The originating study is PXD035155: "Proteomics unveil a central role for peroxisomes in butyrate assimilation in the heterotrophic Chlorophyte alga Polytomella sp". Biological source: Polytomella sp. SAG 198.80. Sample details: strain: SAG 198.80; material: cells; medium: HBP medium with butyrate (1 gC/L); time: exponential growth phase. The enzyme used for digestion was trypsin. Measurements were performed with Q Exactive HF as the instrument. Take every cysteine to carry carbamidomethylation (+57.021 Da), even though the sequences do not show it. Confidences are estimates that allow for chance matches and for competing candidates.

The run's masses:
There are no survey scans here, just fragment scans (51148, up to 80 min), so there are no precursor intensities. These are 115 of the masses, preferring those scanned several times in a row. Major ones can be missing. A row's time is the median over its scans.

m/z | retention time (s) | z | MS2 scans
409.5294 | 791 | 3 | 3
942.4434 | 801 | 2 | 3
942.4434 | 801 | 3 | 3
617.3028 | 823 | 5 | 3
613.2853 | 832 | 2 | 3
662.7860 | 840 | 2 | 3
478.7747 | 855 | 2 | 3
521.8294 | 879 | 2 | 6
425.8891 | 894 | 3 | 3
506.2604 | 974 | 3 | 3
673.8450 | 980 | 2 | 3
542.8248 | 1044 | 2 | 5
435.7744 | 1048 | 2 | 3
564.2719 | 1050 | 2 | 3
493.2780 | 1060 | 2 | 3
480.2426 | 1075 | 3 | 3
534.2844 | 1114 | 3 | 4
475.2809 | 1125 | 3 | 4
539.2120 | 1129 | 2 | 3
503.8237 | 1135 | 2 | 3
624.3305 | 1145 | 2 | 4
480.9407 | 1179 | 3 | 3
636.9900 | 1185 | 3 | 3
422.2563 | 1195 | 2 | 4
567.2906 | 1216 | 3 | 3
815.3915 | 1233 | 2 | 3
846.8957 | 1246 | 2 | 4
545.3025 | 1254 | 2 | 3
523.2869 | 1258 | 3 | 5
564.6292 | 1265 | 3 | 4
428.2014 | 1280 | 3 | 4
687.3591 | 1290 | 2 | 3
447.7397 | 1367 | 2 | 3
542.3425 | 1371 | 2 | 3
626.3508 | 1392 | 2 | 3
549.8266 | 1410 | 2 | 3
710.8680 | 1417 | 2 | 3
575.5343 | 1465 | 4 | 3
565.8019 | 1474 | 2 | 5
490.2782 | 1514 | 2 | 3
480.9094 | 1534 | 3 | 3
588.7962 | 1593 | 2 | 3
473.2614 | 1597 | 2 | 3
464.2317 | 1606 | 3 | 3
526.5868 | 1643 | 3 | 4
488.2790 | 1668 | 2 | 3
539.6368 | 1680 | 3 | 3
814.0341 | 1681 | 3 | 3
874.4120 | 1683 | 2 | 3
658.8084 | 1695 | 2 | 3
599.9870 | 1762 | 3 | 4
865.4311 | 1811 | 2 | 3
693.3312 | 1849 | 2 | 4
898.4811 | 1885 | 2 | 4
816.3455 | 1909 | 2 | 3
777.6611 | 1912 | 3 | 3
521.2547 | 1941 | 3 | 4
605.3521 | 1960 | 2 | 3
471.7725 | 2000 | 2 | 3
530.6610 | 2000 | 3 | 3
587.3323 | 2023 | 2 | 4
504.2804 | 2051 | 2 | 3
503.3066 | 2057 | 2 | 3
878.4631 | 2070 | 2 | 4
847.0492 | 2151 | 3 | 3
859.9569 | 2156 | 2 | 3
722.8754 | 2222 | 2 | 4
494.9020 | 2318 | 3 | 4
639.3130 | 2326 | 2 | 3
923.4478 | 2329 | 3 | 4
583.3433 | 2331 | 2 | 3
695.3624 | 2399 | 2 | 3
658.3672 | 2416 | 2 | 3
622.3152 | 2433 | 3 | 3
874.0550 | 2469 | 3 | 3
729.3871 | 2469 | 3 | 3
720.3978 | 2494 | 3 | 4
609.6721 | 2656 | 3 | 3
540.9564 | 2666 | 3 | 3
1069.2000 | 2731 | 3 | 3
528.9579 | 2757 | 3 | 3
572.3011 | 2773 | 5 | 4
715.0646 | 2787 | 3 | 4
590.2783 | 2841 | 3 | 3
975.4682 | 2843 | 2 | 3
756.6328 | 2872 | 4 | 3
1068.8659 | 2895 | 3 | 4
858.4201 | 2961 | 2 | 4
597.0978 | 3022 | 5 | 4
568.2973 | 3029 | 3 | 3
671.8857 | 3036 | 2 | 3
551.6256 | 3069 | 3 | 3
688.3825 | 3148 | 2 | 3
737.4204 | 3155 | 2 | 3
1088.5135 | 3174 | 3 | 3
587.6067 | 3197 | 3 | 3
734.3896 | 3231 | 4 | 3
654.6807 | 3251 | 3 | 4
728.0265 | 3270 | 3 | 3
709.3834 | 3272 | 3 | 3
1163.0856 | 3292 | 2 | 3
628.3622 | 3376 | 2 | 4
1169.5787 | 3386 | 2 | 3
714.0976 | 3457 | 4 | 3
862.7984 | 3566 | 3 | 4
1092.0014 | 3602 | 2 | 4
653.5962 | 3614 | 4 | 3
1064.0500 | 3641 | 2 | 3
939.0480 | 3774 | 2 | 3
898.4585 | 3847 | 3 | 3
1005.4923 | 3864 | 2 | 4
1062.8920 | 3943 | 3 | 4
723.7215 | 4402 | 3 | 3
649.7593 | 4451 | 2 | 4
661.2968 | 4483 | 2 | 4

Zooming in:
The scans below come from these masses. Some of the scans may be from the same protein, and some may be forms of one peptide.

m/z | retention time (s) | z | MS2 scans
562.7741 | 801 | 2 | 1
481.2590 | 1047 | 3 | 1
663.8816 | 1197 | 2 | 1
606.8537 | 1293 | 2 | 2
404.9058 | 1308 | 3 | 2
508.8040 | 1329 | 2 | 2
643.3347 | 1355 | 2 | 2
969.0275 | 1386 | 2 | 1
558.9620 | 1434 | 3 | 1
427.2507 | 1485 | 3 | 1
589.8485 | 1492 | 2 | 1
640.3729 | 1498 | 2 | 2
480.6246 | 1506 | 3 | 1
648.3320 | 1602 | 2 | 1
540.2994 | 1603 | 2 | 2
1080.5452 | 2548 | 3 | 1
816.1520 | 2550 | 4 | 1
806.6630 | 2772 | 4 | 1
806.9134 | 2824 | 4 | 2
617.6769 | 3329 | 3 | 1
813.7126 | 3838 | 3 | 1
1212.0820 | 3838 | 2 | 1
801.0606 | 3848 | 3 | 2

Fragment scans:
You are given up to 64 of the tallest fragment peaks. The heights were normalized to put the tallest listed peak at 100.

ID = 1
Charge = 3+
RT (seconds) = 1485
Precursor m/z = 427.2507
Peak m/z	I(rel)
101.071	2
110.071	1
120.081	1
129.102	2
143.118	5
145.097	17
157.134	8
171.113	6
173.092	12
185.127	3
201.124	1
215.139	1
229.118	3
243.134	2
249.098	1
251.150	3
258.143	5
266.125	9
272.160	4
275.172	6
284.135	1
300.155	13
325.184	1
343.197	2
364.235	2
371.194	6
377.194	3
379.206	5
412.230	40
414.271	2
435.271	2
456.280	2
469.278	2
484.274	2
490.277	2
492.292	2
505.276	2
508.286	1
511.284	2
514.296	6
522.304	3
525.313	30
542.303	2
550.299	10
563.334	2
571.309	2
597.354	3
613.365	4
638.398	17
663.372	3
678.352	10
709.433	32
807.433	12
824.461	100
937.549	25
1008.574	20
Fragment matches: 275.17 [y2] | 412.23 [y3] | 525.31 [y4] | 638.40 [y5] | 709.43 [y6] | 824.46 [y7] | 937.55 [y8] | 469.28 [y8^2+] | 1008.57 [y9] | 173.09 [b2] | 272.16 [b3] | 343.20 [b4] | 456.28 [b5] | 571.31 [b6] | 129.10 [y1-H2O] | 258.14 [y2-NH3] | 508.29 [y4-NH3] | 807.43 [y7-NH3] | 325.18 [b4-H2O] | 145.10 [a2] | 143.12 [int(AV-CO)] | 157.13 [int(AI-CO)] | 171.11 [int(AV)] | 185.13 [int(AI)] | 201.12 [int(ID-CO)] | 229.12 [int(ID)] | 251.15 [int(IH)] | 266.13 [int(HQ)] | 300.16 [int(AID)] | 364.24 [int(IIH)] | 371.19 [int(AIDA)] | 379.21 [int(IHQ)] | 435.27 [int(AIIH)] | 492.29 [int(IIHQ)] | 101.07 [immonium Q] | 110.07 [immonium H]
Possible peptides:
- TAVAIDAIIHQK	0.99

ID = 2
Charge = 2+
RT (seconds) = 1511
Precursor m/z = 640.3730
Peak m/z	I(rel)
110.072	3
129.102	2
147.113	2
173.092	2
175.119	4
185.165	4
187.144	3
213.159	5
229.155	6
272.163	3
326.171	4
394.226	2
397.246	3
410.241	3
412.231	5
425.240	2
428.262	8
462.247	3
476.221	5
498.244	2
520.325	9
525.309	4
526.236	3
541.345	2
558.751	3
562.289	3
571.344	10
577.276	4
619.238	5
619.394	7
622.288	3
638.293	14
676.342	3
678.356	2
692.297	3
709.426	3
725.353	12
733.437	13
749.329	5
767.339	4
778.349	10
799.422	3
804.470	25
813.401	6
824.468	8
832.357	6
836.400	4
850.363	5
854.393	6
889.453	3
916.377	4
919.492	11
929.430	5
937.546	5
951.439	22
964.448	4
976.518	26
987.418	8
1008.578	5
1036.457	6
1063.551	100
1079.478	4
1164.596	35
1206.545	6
Same neutral mass as scan 1, at another charge and at about the same time. Shared peaks include that scan's b2, b3, y3, y4, y6, y7, y8 and y9.
Fragment matches: 147.11 [y1] | 412.23 [y3] | 525.31 [y4] | 709.43 [y6] | 824.47 [y7] | 937.55 [y8] | 1008.58 [y9] | 173.09 [b2] | 272.16 [b3] | 129.10 [y1-H2O] | 110.07 [immonium H]
Possible peptides:
- TAVAIDAIIHQK	0.90

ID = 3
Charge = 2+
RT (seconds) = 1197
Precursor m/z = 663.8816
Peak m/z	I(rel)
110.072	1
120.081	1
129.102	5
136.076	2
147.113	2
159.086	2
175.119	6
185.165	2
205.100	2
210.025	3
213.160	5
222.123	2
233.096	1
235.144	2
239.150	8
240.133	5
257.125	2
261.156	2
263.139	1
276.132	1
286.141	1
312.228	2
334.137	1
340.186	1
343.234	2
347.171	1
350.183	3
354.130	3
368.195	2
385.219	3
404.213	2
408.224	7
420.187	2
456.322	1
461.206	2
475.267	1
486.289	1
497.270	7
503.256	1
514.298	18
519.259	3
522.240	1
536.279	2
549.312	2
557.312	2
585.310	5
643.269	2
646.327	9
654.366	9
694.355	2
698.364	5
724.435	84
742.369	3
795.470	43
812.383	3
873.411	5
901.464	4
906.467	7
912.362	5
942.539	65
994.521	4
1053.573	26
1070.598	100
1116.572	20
Fragment matches: 175.12 [y1] | 514.30 [y4] | 724.44 [y6] | 795.47 [y7] | 942.54 [y8] | 1070.60 [y9] | 385.22 [b3] | 497.27 [y4-NH3] | 1053.57 [y9-NH3] | 239.15 [b2-H2O] | 240.13 [b2-NH3] | 368.20 [b3-NH3] | 585.31 [b5-H2O] | 276.13 [int(QF)] | 340.19 [int(PIE)] | 347.17 [int(QFA)] | 475.27 [int(KQFA)] | 120.08 [immonium F]
Possible peptides:
- QKQFAPIPIER	0.99

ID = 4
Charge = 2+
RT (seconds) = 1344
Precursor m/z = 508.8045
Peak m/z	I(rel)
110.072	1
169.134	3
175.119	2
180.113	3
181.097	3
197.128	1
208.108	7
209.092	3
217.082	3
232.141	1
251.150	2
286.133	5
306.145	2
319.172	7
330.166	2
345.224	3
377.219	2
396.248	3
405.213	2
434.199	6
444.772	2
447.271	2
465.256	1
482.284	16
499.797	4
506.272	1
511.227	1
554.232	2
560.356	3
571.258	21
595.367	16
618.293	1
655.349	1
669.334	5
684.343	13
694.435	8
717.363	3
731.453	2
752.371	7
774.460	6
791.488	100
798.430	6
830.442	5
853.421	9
Fragment matches: 175.12 [y1] | 232.14 [y2] | 345.22 [y3] | 482.28 [y4] | 595.37 [y5] | 694.44 [y6] | 791.49 [y7] | 396.25 [y7^2+] | 444.77 [y8^2+] | 465.26 [y4-NH3] | 774.46 [y7-NH3] | 208.11 [b2-H2O] | 209.09 [b2-NH3] | 306.15 [b3-NH3] | 405.21 [b4-NH3] | 655.35 [b6-NH3] | 499.80 [precursor-H2O^2+] | 169.13 [int(PV-CO)] | 197.13 [int(PV)] | 251.15 [int(IH)] | 447.27 [int(PVIH)] | 560.36 [int(PVIHL)] | 110.07 [immonium H]
Possible peptides:
- QPPVIHLGR	0.99

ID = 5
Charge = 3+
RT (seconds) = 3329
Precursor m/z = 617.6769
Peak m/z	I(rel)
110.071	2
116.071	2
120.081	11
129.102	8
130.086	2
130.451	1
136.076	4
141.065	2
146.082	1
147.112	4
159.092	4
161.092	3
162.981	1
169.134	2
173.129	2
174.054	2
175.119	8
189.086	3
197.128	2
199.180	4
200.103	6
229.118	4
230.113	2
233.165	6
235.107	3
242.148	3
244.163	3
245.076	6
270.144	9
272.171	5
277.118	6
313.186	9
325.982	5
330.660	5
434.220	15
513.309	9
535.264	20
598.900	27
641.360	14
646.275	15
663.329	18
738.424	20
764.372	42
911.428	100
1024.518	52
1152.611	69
Fragment matches: 175.12 [y1] | 434.22 [y4] | 535.26 [y5] | 663.33 [y6] | 764.37 [y7] | 911.43 [y8] | 1024.52 [y9] | 1152.61 [y10] | 189.09 [b2] | 270.14 [b3-H2O] | 161.09 [a2] | 200.10 [int(AQ)] | 230.11 [int(TQ)] | 242.15 [int(QL)] | 313.19 [int(AQL)] | 120.08 [immonium F]
Possible peptides:
- STVAQLVKLFTQTGAMR	0.99

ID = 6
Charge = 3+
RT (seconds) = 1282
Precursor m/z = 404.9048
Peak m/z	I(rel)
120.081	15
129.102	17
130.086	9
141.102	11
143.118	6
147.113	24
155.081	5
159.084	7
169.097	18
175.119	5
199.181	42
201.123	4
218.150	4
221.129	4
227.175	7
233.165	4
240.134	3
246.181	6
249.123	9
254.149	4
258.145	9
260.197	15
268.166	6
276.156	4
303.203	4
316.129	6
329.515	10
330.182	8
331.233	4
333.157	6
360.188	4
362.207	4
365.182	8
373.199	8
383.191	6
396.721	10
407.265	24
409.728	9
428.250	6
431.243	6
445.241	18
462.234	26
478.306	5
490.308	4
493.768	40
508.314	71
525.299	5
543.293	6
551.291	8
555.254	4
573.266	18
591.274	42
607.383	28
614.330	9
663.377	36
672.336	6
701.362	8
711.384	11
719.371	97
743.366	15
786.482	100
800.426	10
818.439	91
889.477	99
Fragment matches: 147.11 [y1] | 276.16 [y2] | 462.23 [y3] | 591.27 [y4] | 719.37 [y5] | 360.19 [y5^2+] | 818.44 [y6] | 409.73 [y6^2+] | 889.48 [y7] | 445.24 [y7^2+] | 493.77 [y8^2+] | 329.52 [y8^3+] | 227.18 [b2] | 129.10 [y1-H2O] | 130.09 [y1-NH3] | 258.15 [y2-H2O] | 573.27 [y4-H2O] | 701.36 [y5-H2O] | 800.43 [y6-H2O] | 303.20 [b6-NH3^2+] | 199.18 [a2] | 141.10 [int(PA-CO)] | 169.10 [int(PA)] | 268.17 [int(PAV)] | 316.13 [int(EW)] | 428.25 [int(AVKE)] | 525.30 [int(PAVKE)] | 543.29 [int(VKEW)] | 711.38 [int(PAVKEW)]
Possible peptides:
- LIPAVKEWEK	0.99

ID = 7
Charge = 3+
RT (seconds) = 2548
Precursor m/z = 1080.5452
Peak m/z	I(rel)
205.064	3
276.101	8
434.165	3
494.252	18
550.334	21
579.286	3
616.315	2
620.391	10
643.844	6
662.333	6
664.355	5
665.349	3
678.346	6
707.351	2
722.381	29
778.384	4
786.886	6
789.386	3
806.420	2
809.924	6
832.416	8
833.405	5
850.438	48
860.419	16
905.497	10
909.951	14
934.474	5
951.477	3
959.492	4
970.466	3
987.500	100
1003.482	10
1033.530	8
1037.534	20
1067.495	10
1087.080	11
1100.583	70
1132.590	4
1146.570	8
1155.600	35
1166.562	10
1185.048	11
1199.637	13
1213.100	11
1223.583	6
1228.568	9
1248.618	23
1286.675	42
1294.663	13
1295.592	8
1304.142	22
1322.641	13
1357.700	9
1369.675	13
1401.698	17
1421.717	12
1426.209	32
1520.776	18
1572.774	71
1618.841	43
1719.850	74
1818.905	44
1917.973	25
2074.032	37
Fragment matches: 550.33 [y4] | 665.35 [y5] | 722.38 [y6] | 850.44 [y7] | 987.50 [y8] | 494.25 [y8^2+] | 1100.58 [y9] | 1199.64 [y10] | 1286.68 [y11] | 643.84 [y11^2+] | 1401.70 [y12] | 1572.77 [y14] | 786.89 [y14^2+] | 1719.85 [y15] | 860.42 [y15^2+] | 1818.91 [y16] | 909.95 [y16^2+] | 1917.97 [y17] | 959.49 [y17^2+] | 2074.03 [y19] | 1037.53 [y19^2+] | 1087.08 [y20^2+] | 1155.60 [y21^2+] | 1213.10 [y22^2+] | 1248.62 [y23^2+] | 1426.21 [y26^2+] | 205.06 [b2] | 276.10 [b3] | 616.32 [b6] | 1067.50 [b10] | 1166.56 [b11] | 1223.58 [b12] | 1322.64 [b13] | 1421.72 [b14] | 1520.78 [b15] | 832.42 [y7-H2O] | 833.41 [y7-NH3] | 970.47 [y8-NH3] | 778.38 [y14-NH3^2+] | 1304.14 [y24-NH3^2+] | 434.17 [int(FGND)]
Possible peptides:
- GM(ox)ALNLQADHVGVVVFGNDSVIHQGDLVYR	0.98

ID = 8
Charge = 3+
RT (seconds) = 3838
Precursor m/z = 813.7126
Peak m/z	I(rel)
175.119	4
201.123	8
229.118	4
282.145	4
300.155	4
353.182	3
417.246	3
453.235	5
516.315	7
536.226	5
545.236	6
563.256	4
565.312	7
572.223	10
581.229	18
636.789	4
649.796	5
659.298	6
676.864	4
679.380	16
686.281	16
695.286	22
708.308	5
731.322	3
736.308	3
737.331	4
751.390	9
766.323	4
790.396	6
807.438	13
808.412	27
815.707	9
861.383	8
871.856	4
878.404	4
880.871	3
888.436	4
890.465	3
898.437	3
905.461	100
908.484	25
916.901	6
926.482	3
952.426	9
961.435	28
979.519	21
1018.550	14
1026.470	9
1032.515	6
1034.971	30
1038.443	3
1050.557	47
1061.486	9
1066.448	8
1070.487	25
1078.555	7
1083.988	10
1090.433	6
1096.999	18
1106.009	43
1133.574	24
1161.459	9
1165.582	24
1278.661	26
Fragment matches: 175.12 [y1] | 417.25 [y3] | 516.32 [y4] | 679.38 [y5] | 807.44 [y6] | 908.48 [y7] | 979.52 [y8] | 1050.56 [y9] | 1165.58 [y10] | 1278.66 [y11] | 961.44 [y17^2+] | 1034.97 [y18^2+] | 1070.49 [y19^2+] | 1106.01 [y20^2+] | 229.12 [b2] | 300.16 [b3] | 1161.46 [b11] | 890.47 [y7-H2O] | 952.43 [y17-H2O^2+] | 1061.49 [y19-H2O^2+] | 1097.00 [y20-H2O^2+] | 282.15 [b3-H2O] | 353.18 [b4-H2O] | 201.12 [a2]
Possible peptides:
- EVAAFAQFGSDLDAATQYVLER with a potassium ion in place of a proton (+37.956 Da) (unlocalised)	0.90

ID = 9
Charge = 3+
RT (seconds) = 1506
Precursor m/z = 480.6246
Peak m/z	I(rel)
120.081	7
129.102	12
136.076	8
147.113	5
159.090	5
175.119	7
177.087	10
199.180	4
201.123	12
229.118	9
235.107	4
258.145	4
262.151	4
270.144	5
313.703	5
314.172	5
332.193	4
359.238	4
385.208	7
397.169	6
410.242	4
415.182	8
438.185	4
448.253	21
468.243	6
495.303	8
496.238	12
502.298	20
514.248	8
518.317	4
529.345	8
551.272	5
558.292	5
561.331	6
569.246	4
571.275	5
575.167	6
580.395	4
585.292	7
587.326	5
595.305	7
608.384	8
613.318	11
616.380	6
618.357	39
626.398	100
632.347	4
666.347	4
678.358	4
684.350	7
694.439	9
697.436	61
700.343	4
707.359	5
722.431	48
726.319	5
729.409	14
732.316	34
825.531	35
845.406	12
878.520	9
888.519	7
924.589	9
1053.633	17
Fragment matches: 175.12 [y1] | 359.24 [y3] | 529.35 [y5] | 626.40 [y6] | 313.70 [y6^2+] | 697.44 [y7] | 825.53 [y8] | 1053.63 [y10] | 518.32 [y10-H2O^2+] | 270.14 [b3-H2O]
Possible peptides:
- SSLVEVKAPGIIAR	0.99

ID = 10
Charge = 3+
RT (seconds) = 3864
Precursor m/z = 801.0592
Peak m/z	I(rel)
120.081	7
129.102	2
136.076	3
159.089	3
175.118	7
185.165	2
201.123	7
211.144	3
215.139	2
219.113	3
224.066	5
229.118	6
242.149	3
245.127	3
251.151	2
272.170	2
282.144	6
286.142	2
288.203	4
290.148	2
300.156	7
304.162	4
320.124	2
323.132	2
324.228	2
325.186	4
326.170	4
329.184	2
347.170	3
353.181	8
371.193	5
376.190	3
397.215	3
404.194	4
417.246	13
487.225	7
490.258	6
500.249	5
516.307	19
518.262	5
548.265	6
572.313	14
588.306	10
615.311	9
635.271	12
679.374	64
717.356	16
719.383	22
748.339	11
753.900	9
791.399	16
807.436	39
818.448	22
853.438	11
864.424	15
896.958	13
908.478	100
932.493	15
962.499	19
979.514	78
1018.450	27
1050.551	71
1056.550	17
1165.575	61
Compared with scan 8, the neutral mass is about 37.96 Da lighter. Shared peaks include that scan's y3, y4, y5, y6, y7, y8, y9 and y10.
Fragment matches: 175.12 [y1] | 304.16 [y2] | 417.25 [y3] | 516.31 [y4] | 679.37 [y5] | 807.44 [y6] | 908.48 [y7] | 979.51 [y8] | 490.26 [y8^2+] | 1050.55 [y9] | 1165.58 [y10] | 229.12 [b2] | 300.16 [b3] | 371.19 [b4] | 518.26 [b5] | 717.36 [b7] | 864.42 [b8] | 962.50 [y8-NH3] | 282.14 [b3-H2O] | 353.18 [b4-H2O] | 500.25 [b5-H2O] | 201.12 [a2] | 219.11 [int(AF)] | 242.15 [int(VAA)] | 290.15 [int(AAF)] | 347.17 [int(FAQ)] | 404.19 [int(AQFG)] | 120.08 [immonium F] | 136.08 [immonium Y]
Possible peptides:
- EVAAFAQFGSDLDAATQYVLER	0.99

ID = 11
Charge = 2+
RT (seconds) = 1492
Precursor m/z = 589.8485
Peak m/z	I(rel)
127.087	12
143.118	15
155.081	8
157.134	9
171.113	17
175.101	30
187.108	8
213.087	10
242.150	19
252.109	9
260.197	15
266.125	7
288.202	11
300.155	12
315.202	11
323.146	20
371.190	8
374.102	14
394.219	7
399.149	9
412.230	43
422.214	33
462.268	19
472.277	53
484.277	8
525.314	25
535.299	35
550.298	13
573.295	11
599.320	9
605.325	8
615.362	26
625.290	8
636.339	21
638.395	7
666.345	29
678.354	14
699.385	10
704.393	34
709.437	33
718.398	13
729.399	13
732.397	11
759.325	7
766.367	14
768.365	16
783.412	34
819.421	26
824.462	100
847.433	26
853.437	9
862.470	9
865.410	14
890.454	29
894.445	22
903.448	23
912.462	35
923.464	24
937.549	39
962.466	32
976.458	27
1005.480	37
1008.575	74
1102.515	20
Relative to scan 1, this peptide measures about 101.05 Da lighter. Recurring here: that scan's y3, y4, y5, y6, y7, y8 and y9. Shifted by that mass: scan 1's b3 to 171.11 (b2 here), b4 to 242.15 (b3 here).
Fragment matches: 412.23 [y3] | 525.31 [y4] | 638.40 [y5] | 709.44 [y6] | 824.46 [y7] | 937.55 [y8] | 1008.58 [y9] | 171.11 [b2] | 242.15 [b3] | 394.22 [y3-H2O] | 143.12 [a2] | 300.16 [int(AID)] | 371.19 [int(AIDA)]
Possible peptides:
- AVAIDAIIHQK	0.99

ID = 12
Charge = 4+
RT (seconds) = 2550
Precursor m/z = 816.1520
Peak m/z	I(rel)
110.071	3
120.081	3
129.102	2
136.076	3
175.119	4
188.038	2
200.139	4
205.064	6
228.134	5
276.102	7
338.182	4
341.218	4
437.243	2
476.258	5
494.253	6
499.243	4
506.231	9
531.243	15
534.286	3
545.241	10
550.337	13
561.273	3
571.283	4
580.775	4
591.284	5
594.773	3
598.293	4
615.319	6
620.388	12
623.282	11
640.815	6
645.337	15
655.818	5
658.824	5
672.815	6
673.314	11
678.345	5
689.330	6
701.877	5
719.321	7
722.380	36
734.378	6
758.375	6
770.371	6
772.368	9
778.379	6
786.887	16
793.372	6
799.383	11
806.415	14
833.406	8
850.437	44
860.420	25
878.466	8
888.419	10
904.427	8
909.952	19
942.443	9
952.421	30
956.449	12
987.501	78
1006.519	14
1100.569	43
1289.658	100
Compared with scan 7, this peptide measures about 21.97 Da heavier. Recurring here: scan 7's y6, y7, y8, y8^2+, y9, y14^2+, y15^2+ and y16^2+.
Fragment matches: 175.12 [y1] | 338.18 [y2] | 437.24 [y3] | 550.34 [y4] | 722.38 [y6] | 850.44 [y7] | 987.50 [y8] | 494.25 [y8^2+] | 1100.57 [y9] | 758.38 [y13^2+] | 786.89 [y14^2+] | 860.42 [y15^2+] | 909.95 [y16^2+] | 205.06 [b2] | 276.10 [b3] | 952.42 [b9] | 545.24 [b10^2+] | 594.77 [b11^2+] | 623.28 [b12^2+] | 672.82 [b13^2+] | 942.44 [b27^3+] | 833.41 [y7-NH3] | 778.38 [y14-NH3^2+] | 598.29 [b6-H2O] | 888.42 [b9-CH4SO] | 200.14 [int(LN-CO)] | 228.13 [int(LN)] | 341.22 [int(LNL)] | 110.07 [immonium H] | 120.08 [immonium F] | 136.08 [immonium Y]
Possible peptides:
- GM(ox)ALNLQADHVGVVVFGNDSVIHQGDLVYR and a sodium ion in place of a proton (+21.982 Da), position not fixed by the fragments	0.90

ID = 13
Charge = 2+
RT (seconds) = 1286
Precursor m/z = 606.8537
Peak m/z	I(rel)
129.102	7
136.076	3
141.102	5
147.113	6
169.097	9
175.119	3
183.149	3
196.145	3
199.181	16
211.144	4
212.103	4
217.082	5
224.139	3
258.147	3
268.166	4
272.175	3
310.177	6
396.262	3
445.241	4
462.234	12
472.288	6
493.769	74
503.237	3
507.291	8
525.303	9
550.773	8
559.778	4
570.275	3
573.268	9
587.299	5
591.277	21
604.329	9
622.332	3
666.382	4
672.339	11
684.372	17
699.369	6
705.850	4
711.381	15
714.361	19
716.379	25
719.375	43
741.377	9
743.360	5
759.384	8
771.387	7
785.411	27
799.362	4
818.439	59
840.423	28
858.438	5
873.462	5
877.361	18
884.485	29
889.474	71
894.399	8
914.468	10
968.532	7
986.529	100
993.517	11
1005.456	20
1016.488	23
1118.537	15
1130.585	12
The same neutral mass as scan 6, in a different charge state and at about the same time. Recurring here: that scan's y1, y3, y4, y5, y6, y7, y7^2+ and y8^2+.
Fragment matches: 147.11 [y1] | 462.23 [y3] | 591.28 [y4] | 719.38 [y5] | 818.44 [y6] | 889.47 [y7] | 445.24 [y7^2+] | 986.53 [y8] | 493.77 [y8^2+] | 129.10 [y1-H2O] | 258.15 [y2-H2O] | 573.27 [y4-H2O] | 199.18 [a2] | 141.10 [int(PA-CO)] | 169.10 [int(PA)] | 183.15 [int(IP-CO)] | 211.14 [int(IP)] | 268.17 [int(PAV)] | 396.26 [int(PAVK)] | 525.30 [int(PAVKE)] | 711.38 [int(PAVKEW)]
Possible peptides:
- LIPAVKEWEK	0.99

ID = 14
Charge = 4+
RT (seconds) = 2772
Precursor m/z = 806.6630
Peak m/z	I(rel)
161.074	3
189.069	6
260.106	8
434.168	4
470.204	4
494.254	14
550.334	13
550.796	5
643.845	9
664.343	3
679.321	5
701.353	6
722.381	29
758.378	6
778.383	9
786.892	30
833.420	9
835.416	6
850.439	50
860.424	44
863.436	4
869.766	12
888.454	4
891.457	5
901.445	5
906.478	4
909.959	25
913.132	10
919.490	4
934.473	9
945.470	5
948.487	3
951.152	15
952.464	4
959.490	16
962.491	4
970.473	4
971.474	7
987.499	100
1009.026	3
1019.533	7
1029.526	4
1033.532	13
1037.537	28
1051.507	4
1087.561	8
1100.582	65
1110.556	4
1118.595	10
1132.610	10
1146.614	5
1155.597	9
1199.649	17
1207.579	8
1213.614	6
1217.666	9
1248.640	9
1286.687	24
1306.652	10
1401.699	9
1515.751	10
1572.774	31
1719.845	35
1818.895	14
Against scan 7, this peptide measures about 15.99 Da lighter. Shared peaks include that scan's y15, y15^2+, y16, y16^2+, y17^2+, y19^2+, y21^2+ and y23^2+. Moved by the same mass: that scan's b2 to 189.07, b3 to 260.11, b12 to 1207.58, b13 to 1306.65.
Fragment matches: 550.33 [y4] | 722.38 [y6] | 850.44 [y7] | 987.50 [y8] | 494.25 [y8^2+] | 1100.58 [y9] | 550.80 [y9^2+] | 1199.65 [y10] | 1286.69 [y11] | 643.85 [y11^2+] | 1401.70 [y12] | 701.35 [y12^2+] | 1515.75 [y13] | 758.38 [y13^2+] | 1572.77 [y14] | 786.89 [y14^2+] | 1719.85 [y15] | 860.42 [y15^2+] | 1818.90 [y16] | 909.96 [y16^2+] | 959.49 [y17^2+] | 1009.03 [y18^2+] | 1037.54 [y19^2+] | 1155.60 [y21^2+] | 1248.64 [y23^2+] | 913.13 [y25^3+] | 951.15 [y26^3+] | 189.07 [b2] | 260.11 [b3] | 1207.58 [b12] | 1306.65 [b13] | 833.42 [y7-NH3] | 970.47 [y8-NH3] | 778.38 [y14-NH3^2+] | 901.45 [y16-NH3^2+] | 470.20 [b5-NH3] | 1110.56 [b22-NH3^2+] | 161.07 [a2] | 434.17 [int(FGND)]
Possible peptides:
- GMALNLQADHVGVVVFGNDSVIHQGDLVYR	0.99

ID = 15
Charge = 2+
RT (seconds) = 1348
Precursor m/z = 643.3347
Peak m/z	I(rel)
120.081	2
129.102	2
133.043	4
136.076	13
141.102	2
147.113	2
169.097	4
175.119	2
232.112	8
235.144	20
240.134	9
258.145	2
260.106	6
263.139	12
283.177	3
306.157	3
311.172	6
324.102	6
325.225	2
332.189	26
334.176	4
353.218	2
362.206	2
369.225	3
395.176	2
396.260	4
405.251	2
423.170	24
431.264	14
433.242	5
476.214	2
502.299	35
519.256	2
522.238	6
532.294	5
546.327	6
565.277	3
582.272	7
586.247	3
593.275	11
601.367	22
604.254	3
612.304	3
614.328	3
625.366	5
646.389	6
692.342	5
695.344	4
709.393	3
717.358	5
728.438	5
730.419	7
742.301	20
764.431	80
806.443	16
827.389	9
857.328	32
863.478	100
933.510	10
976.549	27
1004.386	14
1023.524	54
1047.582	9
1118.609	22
Fragment matches: 147.11 [y1] | 332.19 [y3] | 431.26 [y4] | 502.30 [y5] | 601.37 [y6] | 764.43 [y7] | 1023.52 [y9] | 263.14 [b2] | 423.17 [b3] | 522.24 [b4] | 129.10 [y1-H2O] | 258.15 [y2-NH3] | 235.14 [a2] | 395.18 [a3] | 232.11 [int(CV-CO)] | 260.11 [int(CV)] | 324.10 [int(YC)] | 334.18 [int(YVA)] | 362.21 [int(VYV)] | 433.24 [int(VYVA)] | 133.04 [immonium C(cam)] | 136.08 [immonium Y]
Possible peptides:
- VYCVYVAVGQK	0.99

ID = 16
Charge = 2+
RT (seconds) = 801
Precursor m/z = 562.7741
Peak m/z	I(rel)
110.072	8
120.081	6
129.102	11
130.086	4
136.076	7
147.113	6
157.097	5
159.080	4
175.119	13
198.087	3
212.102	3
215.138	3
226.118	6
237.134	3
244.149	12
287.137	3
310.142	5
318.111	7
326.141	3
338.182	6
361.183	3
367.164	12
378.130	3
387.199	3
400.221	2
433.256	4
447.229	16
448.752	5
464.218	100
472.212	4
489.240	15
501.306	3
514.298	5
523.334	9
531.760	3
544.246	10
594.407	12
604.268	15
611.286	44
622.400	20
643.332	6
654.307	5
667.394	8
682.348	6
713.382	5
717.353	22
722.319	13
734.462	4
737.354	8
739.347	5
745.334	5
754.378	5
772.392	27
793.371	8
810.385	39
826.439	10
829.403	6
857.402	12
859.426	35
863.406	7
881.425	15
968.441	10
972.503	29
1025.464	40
Fragment matches: 147.11 [y1] | 310.14 [y2] | 367.16 [y3] | 464.22 [y4] | 611.29 [y5] | 739.35 [y6] | 810.39 [y7] | 881.43 [y8] | 968.44 [y9] | 1025.46 [y10] | 157.10 [b2] | 130.09 [y1-NH3] | 722.32 [y6-NH3] | 226.12 [b3-H2O] | 129.10 [a2] | 287.14 [int(GSAA)] | 318.11 [int(PGM(diox))] | 120.08 [immonium F]
Possible peptides:
- VGSAAQFPGM(diox)K	0.90

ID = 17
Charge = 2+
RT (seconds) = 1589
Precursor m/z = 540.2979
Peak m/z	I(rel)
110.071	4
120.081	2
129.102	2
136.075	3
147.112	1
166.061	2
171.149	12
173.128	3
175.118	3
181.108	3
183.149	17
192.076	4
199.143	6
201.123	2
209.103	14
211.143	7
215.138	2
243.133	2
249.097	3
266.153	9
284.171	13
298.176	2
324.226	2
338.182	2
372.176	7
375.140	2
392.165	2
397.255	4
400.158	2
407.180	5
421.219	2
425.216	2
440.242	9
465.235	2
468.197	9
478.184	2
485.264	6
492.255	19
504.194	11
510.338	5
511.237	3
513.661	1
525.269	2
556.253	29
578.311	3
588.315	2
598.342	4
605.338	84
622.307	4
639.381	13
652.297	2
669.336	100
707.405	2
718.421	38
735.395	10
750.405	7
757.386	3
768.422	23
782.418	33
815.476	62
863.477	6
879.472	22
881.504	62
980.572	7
Fragment matches: no assignments
Possible peptides: unassigned

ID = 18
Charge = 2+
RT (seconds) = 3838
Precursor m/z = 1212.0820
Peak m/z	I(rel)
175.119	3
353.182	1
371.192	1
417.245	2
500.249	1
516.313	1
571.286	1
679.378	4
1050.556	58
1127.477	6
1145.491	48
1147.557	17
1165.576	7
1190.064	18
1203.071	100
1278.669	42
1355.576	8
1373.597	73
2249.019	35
Fragment matches: 175.12 [y1] | 417.25 [y3] | 516.31 [y4] | 679.38 [y5] | 1050.56 [y9] | 1165.58 [y10] | 1278.67 [y11] | 1147.56 [y21^2+] | 371.19 [b4] | 1145.49 [b11] | 1373.60 [b13] | 2249.02 [b21] | 353.18 [b4-H2O] | 500.25 [b5-H2O] | 571.29 [b6-H2O] | 1127.48 [b11-H2O] | 1355.58 [b13-H2O] | 1203.07 [precursor-H2O^2+]
Possible peptides:
- EVAAFAQFGSDLDAATQYVLER and a sodium ion in place of a proton (+21.982 Da), position not fixed by the fragments	0.40

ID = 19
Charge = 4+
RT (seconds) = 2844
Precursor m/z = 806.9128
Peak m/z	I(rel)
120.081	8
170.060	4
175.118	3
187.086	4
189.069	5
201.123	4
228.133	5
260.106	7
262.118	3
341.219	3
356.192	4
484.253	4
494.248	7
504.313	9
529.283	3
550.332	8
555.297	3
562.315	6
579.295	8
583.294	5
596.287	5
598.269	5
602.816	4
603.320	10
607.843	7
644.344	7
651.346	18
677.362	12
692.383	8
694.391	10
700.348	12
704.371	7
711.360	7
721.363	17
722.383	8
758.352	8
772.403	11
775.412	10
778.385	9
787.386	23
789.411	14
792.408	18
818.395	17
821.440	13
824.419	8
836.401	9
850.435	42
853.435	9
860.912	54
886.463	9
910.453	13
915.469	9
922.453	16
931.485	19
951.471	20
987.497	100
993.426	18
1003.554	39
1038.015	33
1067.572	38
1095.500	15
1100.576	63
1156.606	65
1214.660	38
Relative to scan 14, the neutral mass is about 1.00 Da heavier. Shared peaks include scan 14's b2, b3, y4, y6, y7, y8, y8^2+ and y9. Moved by the same mass, divided by the ion's charge: scan 14's y14^2+ to 787.39, y15^2+ to 860.91, y16^2+ to 910.45, y19^2+ to 1038.02, y26^3+ to 951.47.
Fragment matches: 175.12 [y1] | 550.33 [y4] | 722.38 [y6] | 850.44 [y7] | 987.50 [y8] | 494.25 [y8^2+] | 1100.58 [y9] | 787.39 [y14^2+] | 860.91 [y15^2+] | 910.45 [y16^2+] | 1038.02 [y19^2+] | 951.47 [y26^3+] | 189.07 [b2] | 260.11 [b3] | 792.41 [b23^3+] | 704.37 [y6-H2O] | 778.39 [y14-H2O^2+] | 583.29 [b6-NH3] | 711.36 [b7-NH3] | 228.13 [int(LN)] | 341.22 [int(LNL)] | 356.19 [int(NLQ)] | 120.08 [immonium F]
Possible peptides:
- GMALNLQADHVGVVVFGN(deam)DSVIHQGDLVYR	0.75

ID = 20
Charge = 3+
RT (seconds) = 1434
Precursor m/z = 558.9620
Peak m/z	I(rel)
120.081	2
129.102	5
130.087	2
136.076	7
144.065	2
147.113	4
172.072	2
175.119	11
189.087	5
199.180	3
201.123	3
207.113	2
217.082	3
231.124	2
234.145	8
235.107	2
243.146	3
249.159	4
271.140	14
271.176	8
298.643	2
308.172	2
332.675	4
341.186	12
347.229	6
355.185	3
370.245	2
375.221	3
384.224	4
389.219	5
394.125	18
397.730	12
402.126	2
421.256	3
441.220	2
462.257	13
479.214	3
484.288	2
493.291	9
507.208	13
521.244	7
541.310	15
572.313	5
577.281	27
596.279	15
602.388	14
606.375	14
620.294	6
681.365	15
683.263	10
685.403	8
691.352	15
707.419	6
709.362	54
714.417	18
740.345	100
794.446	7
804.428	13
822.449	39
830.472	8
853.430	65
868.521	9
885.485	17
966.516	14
Fragment matches: 147.11 [y1] | 234.15 [y2] | 347.23 [y3] | 462.26 [y4] | 577.28 [y5] | 740.35 [y6] | 853.43 [y7] | 966.52 [y8] | 217.08 [b2] | 596.28 [b6] | 298.64 [b6^2+] | 709.36 [b7] | 355.19 [b7^2+] | 822.45 [b8] | 129.10 [y1-H2O] | 130.09 [y1-NH3] | 521.24 [b5-H2O] | 691.35 [b7-H2O] | 189.09 [a2] | 681.37 [a7] | 201.12 [int(LS)] | 308.17 [int(HGL)] | 394.13 [int(YDD)] | 421.26 [int(HGLI)] | 507.21 [int(IYDD)] | 136.08 [immonium Y]
Possible peptides:
- DTGKHGLIIYDDLSK	0.99

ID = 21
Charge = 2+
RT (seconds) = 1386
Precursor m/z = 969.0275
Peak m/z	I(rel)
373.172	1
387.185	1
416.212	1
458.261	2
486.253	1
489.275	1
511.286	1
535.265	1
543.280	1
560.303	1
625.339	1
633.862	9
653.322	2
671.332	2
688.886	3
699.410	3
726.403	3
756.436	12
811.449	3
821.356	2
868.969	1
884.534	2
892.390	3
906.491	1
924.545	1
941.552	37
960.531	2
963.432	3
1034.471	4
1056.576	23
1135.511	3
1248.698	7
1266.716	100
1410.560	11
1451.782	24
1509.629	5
Fragment matches: 489.28 [y4] | 699.41 [y6] | 756.44 [y7] | 884.53 [y8] | 941.55 [y9] | 1056.58 [y10] | 1266.72 [y12] | 633.86 [y12^2+] | 1451.78 [y14] | 726.40 [y14^2+] | 811.45 [y16^2+] | 868.97 [y17^2+] | 373.17 [b4] | 486.25 [b5] | 543.28 [b6] | 671.33 [b7] | 1248.70 [y12-H2O] | 625.34 [y12-NH3^2+] | 688.89 [y13-H2O^2+] | 653.32 [b7-H2O] | 458.26 [a5] | 960.53 [precursor-NH3^2+] | 387.19 [int(TDGL)] | 511.29 [int(PIDGK)]
Possible peptides:
- VTDGLGQPIDGKGPLTNVR	0.99

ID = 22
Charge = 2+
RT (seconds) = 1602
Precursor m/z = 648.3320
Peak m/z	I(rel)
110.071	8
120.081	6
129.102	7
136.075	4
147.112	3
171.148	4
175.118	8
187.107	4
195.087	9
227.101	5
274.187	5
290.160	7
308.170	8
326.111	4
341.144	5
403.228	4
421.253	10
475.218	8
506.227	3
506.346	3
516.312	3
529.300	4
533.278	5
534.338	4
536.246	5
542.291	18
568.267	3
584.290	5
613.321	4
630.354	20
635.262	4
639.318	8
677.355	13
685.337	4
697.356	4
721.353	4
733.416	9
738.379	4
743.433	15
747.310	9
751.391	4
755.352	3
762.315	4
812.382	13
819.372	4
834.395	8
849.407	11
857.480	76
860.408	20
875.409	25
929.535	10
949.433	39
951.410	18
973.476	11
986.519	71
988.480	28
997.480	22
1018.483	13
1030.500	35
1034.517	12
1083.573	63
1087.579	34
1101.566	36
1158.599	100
Fragment matches: 147.11 [y1] | 762.32 [y6] | 875.41 [y7] | 988.48 [y8] | 1101.57 [y9] | 1158.60 [y10] | 195.09 [b2] | 308.17 [b3] | 421.25 [b4] | 534.34 [b5] | 949.43 [b8] | 475.22 [b8^2+] | 129.10 [y1-H2O] | 1083.57 [y9-H2O] | 542.29 [y9-H2O^2+] | 290.16 [b3-H2O] | 506.35 [a5] | 639.32 [precursor-H2O^2+] | 110.07 [immonium H] | 136.08 [immonium Y]
Possible peptides:
- HGLIIYDDLSK and a sodium ion in place of a proton (+21.982 Da), position not fixed by the fragments	0.90

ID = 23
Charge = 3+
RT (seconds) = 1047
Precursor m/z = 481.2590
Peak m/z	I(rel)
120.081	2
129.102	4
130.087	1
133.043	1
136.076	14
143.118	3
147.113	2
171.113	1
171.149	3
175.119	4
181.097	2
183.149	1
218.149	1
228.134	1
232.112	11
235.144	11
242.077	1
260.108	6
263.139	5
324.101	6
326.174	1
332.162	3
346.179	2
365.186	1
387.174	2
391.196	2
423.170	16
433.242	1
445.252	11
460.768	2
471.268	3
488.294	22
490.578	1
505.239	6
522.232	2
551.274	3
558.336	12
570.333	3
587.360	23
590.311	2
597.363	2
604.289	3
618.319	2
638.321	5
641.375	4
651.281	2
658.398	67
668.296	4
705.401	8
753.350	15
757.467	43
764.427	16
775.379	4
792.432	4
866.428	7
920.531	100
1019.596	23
Against scan 15, the neutral mass is about 156.10 Da heavier. The peaks in common include scan 15's b2, b3 and b4. Shifted by that mass: scan 15's y3 to 488.29 (y4 here), y4 to 587.36 (y5 here), y5 to 658.40 (y6 here), y6 to 757.47 (y7 here), y7 to 920.53 (y8 here).
Fragment matches: 175.12 [y1] | 488.29 [y4] | 587.36 [y5] | 658.40 [y6] | 757.47 [y7] | 920.53 [y8] | 460.77 [y8^2+] | 1019.60 [y9] | 263.14 [b2] | 423.17 [b3] | 522.23 [b4] | 471.27 [y4-NH3] | 570.33 [y5-NH3] | 641.38 [y6-NH3] | 235.14 [a2] | 143.12 [int(VA-CO)] | 171.11 [int(VA)] | 228.13 [int(AVG)] | 232.11 [int(CV-CO)] | 260.11 [int(CV)] | 324.10 [int(YC)] | 433.24 [int(VYVA)] | 133.04 [immonium C(cam)] | 136.08 [immonium Y]
Possible peptides:
- VYCVYVAVGQKR	0.99

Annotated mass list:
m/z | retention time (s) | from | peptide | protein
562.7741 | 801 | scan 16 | VGSAAQFPGM(diox)K | ATP synthase subunit alpha (A0A7S0V9Y1)
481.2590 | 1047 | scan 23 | VYCVYVAVGQKR | ATP synthase subunit alpha (A0A7S0V9Y1)
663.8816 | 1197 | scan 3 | QKQFAPIPIER | ATP synthase subunit alpha (A0A7S0V9Y1)
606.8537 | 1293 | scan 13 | LIPAVKEWEK | ATP synthase subunit alpha (A0A7S0V9Y1)
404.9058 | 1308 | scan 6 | LIPAVKEWEK | ATP synthase subunit alpha (A0A7S0V9Y1)
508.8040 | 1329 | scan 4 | QPPVIHLGR | ATP synthase subunit alpha (A0A7S0V9Y1)
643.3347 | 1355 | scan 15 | VYCVYVAVGQK | ATP synthase subunit alpha (A0A7S0V9Y1)
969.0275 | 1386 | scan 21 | VTDGLGQPIDGKGPLTNVR | ATP synthase subunit alpha (A0A7S0V9Y1)
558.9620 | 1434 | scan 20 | DTGKHGLIIYDDLSK | ATP synthase subunit alpha (A0A7S0V9Y1)
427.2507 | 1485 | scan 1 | TAVAIDAIIHQK | ATP synthase subunit alpha (A0A7S0V9Y1)
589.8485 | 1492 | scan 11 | AVAIDAIIHQK | ATP synthase subunit alpha (A0A7S0V9Y1)
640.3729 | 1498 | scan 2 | TAVAIDAIIHQK | ATP synthase subunit alpha (A0A7S0V9Y1)
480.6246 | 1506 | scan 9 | SSLVEVKAPGIIAR | ATP synthase subunit alpha (A0A7S0V9Y1)
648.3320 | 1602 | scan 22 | HGLIIYDDLSK plus a sodium ion in place of a proton (+21.982 Da), site not determined | ATP synthase subunit alpha (A0A7S0V9Y1)
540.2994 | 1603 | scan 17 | unlabelled | -
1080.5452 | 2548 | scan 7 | GM(ox)ALNLQADHVGVVVFGNDSVIHQGDLVYR | ATP synthase subunit alpha (A0A7S0V9Y1)
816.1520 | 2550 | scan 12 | GM(ox)ALNLQADHVGVVVFGNDSVIHQGDLVYR with a sodium ion in place of a proton (+21.982 Da); the site is not settled | ATP synthase subunit alpha (A0A7S0V9Y1)
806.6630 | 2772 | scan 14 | GMALNLQADHVGVVVFGNDSVIHQGDLVYR | ATP synthase subunit alpha (A0A7S0V9Y1)
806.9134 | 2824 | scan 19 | GMALNLQADHVGVVVFGN(deam)DSVIHQGDLVYR (uncertain) | ATP synthase subunit alpha (A0A7S0V9Y1), if the peptide is right
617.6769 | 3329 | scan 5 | STVAQLVKLFTQTGAMR | ATP synthase subunit alpha (A0A7S0V9Y1)
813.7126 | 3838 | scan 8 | EVAAFAQFGSDLDAATQYVLER with a potassium ion in place of a proton (+37.956 Da); the site is not settled | ATP synthase subunit alpha (A0A7S0V9Y1)
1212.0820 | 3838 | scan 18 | EVAAFAQFGSDLDAATQYVLER with a sodium ion in place of a proton (+21.982 Da) (unlocalised) (only a guess) | ATP synthase subunit alpha (A0A7S0V9Y1), if the peptide is right
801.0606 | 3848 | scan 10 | EVAAFAQFGSDLDAATQYVLER | ATP synthase subunit alpha (A0A7S0V9Y1)

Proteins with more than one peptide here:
- Scans 1, 2, 3, 4, 5, 6, 7, 8, 9, 10, 11, 12, 13, 14, 15, 16, 20, 21, 22 and 23: 15 peptides of ATP synthase subunit alpha (PPAR00522_LOCUS16928, A0A7S0V9Y1, Polytomella parva). These scans cover residues 66-75, 78-86, 117-146, 163-195, 232-243, 255-283, 315-329, 430-440, 455-476 and 486-496 of its 562 residues. Scans 18 and 19 may belong here too.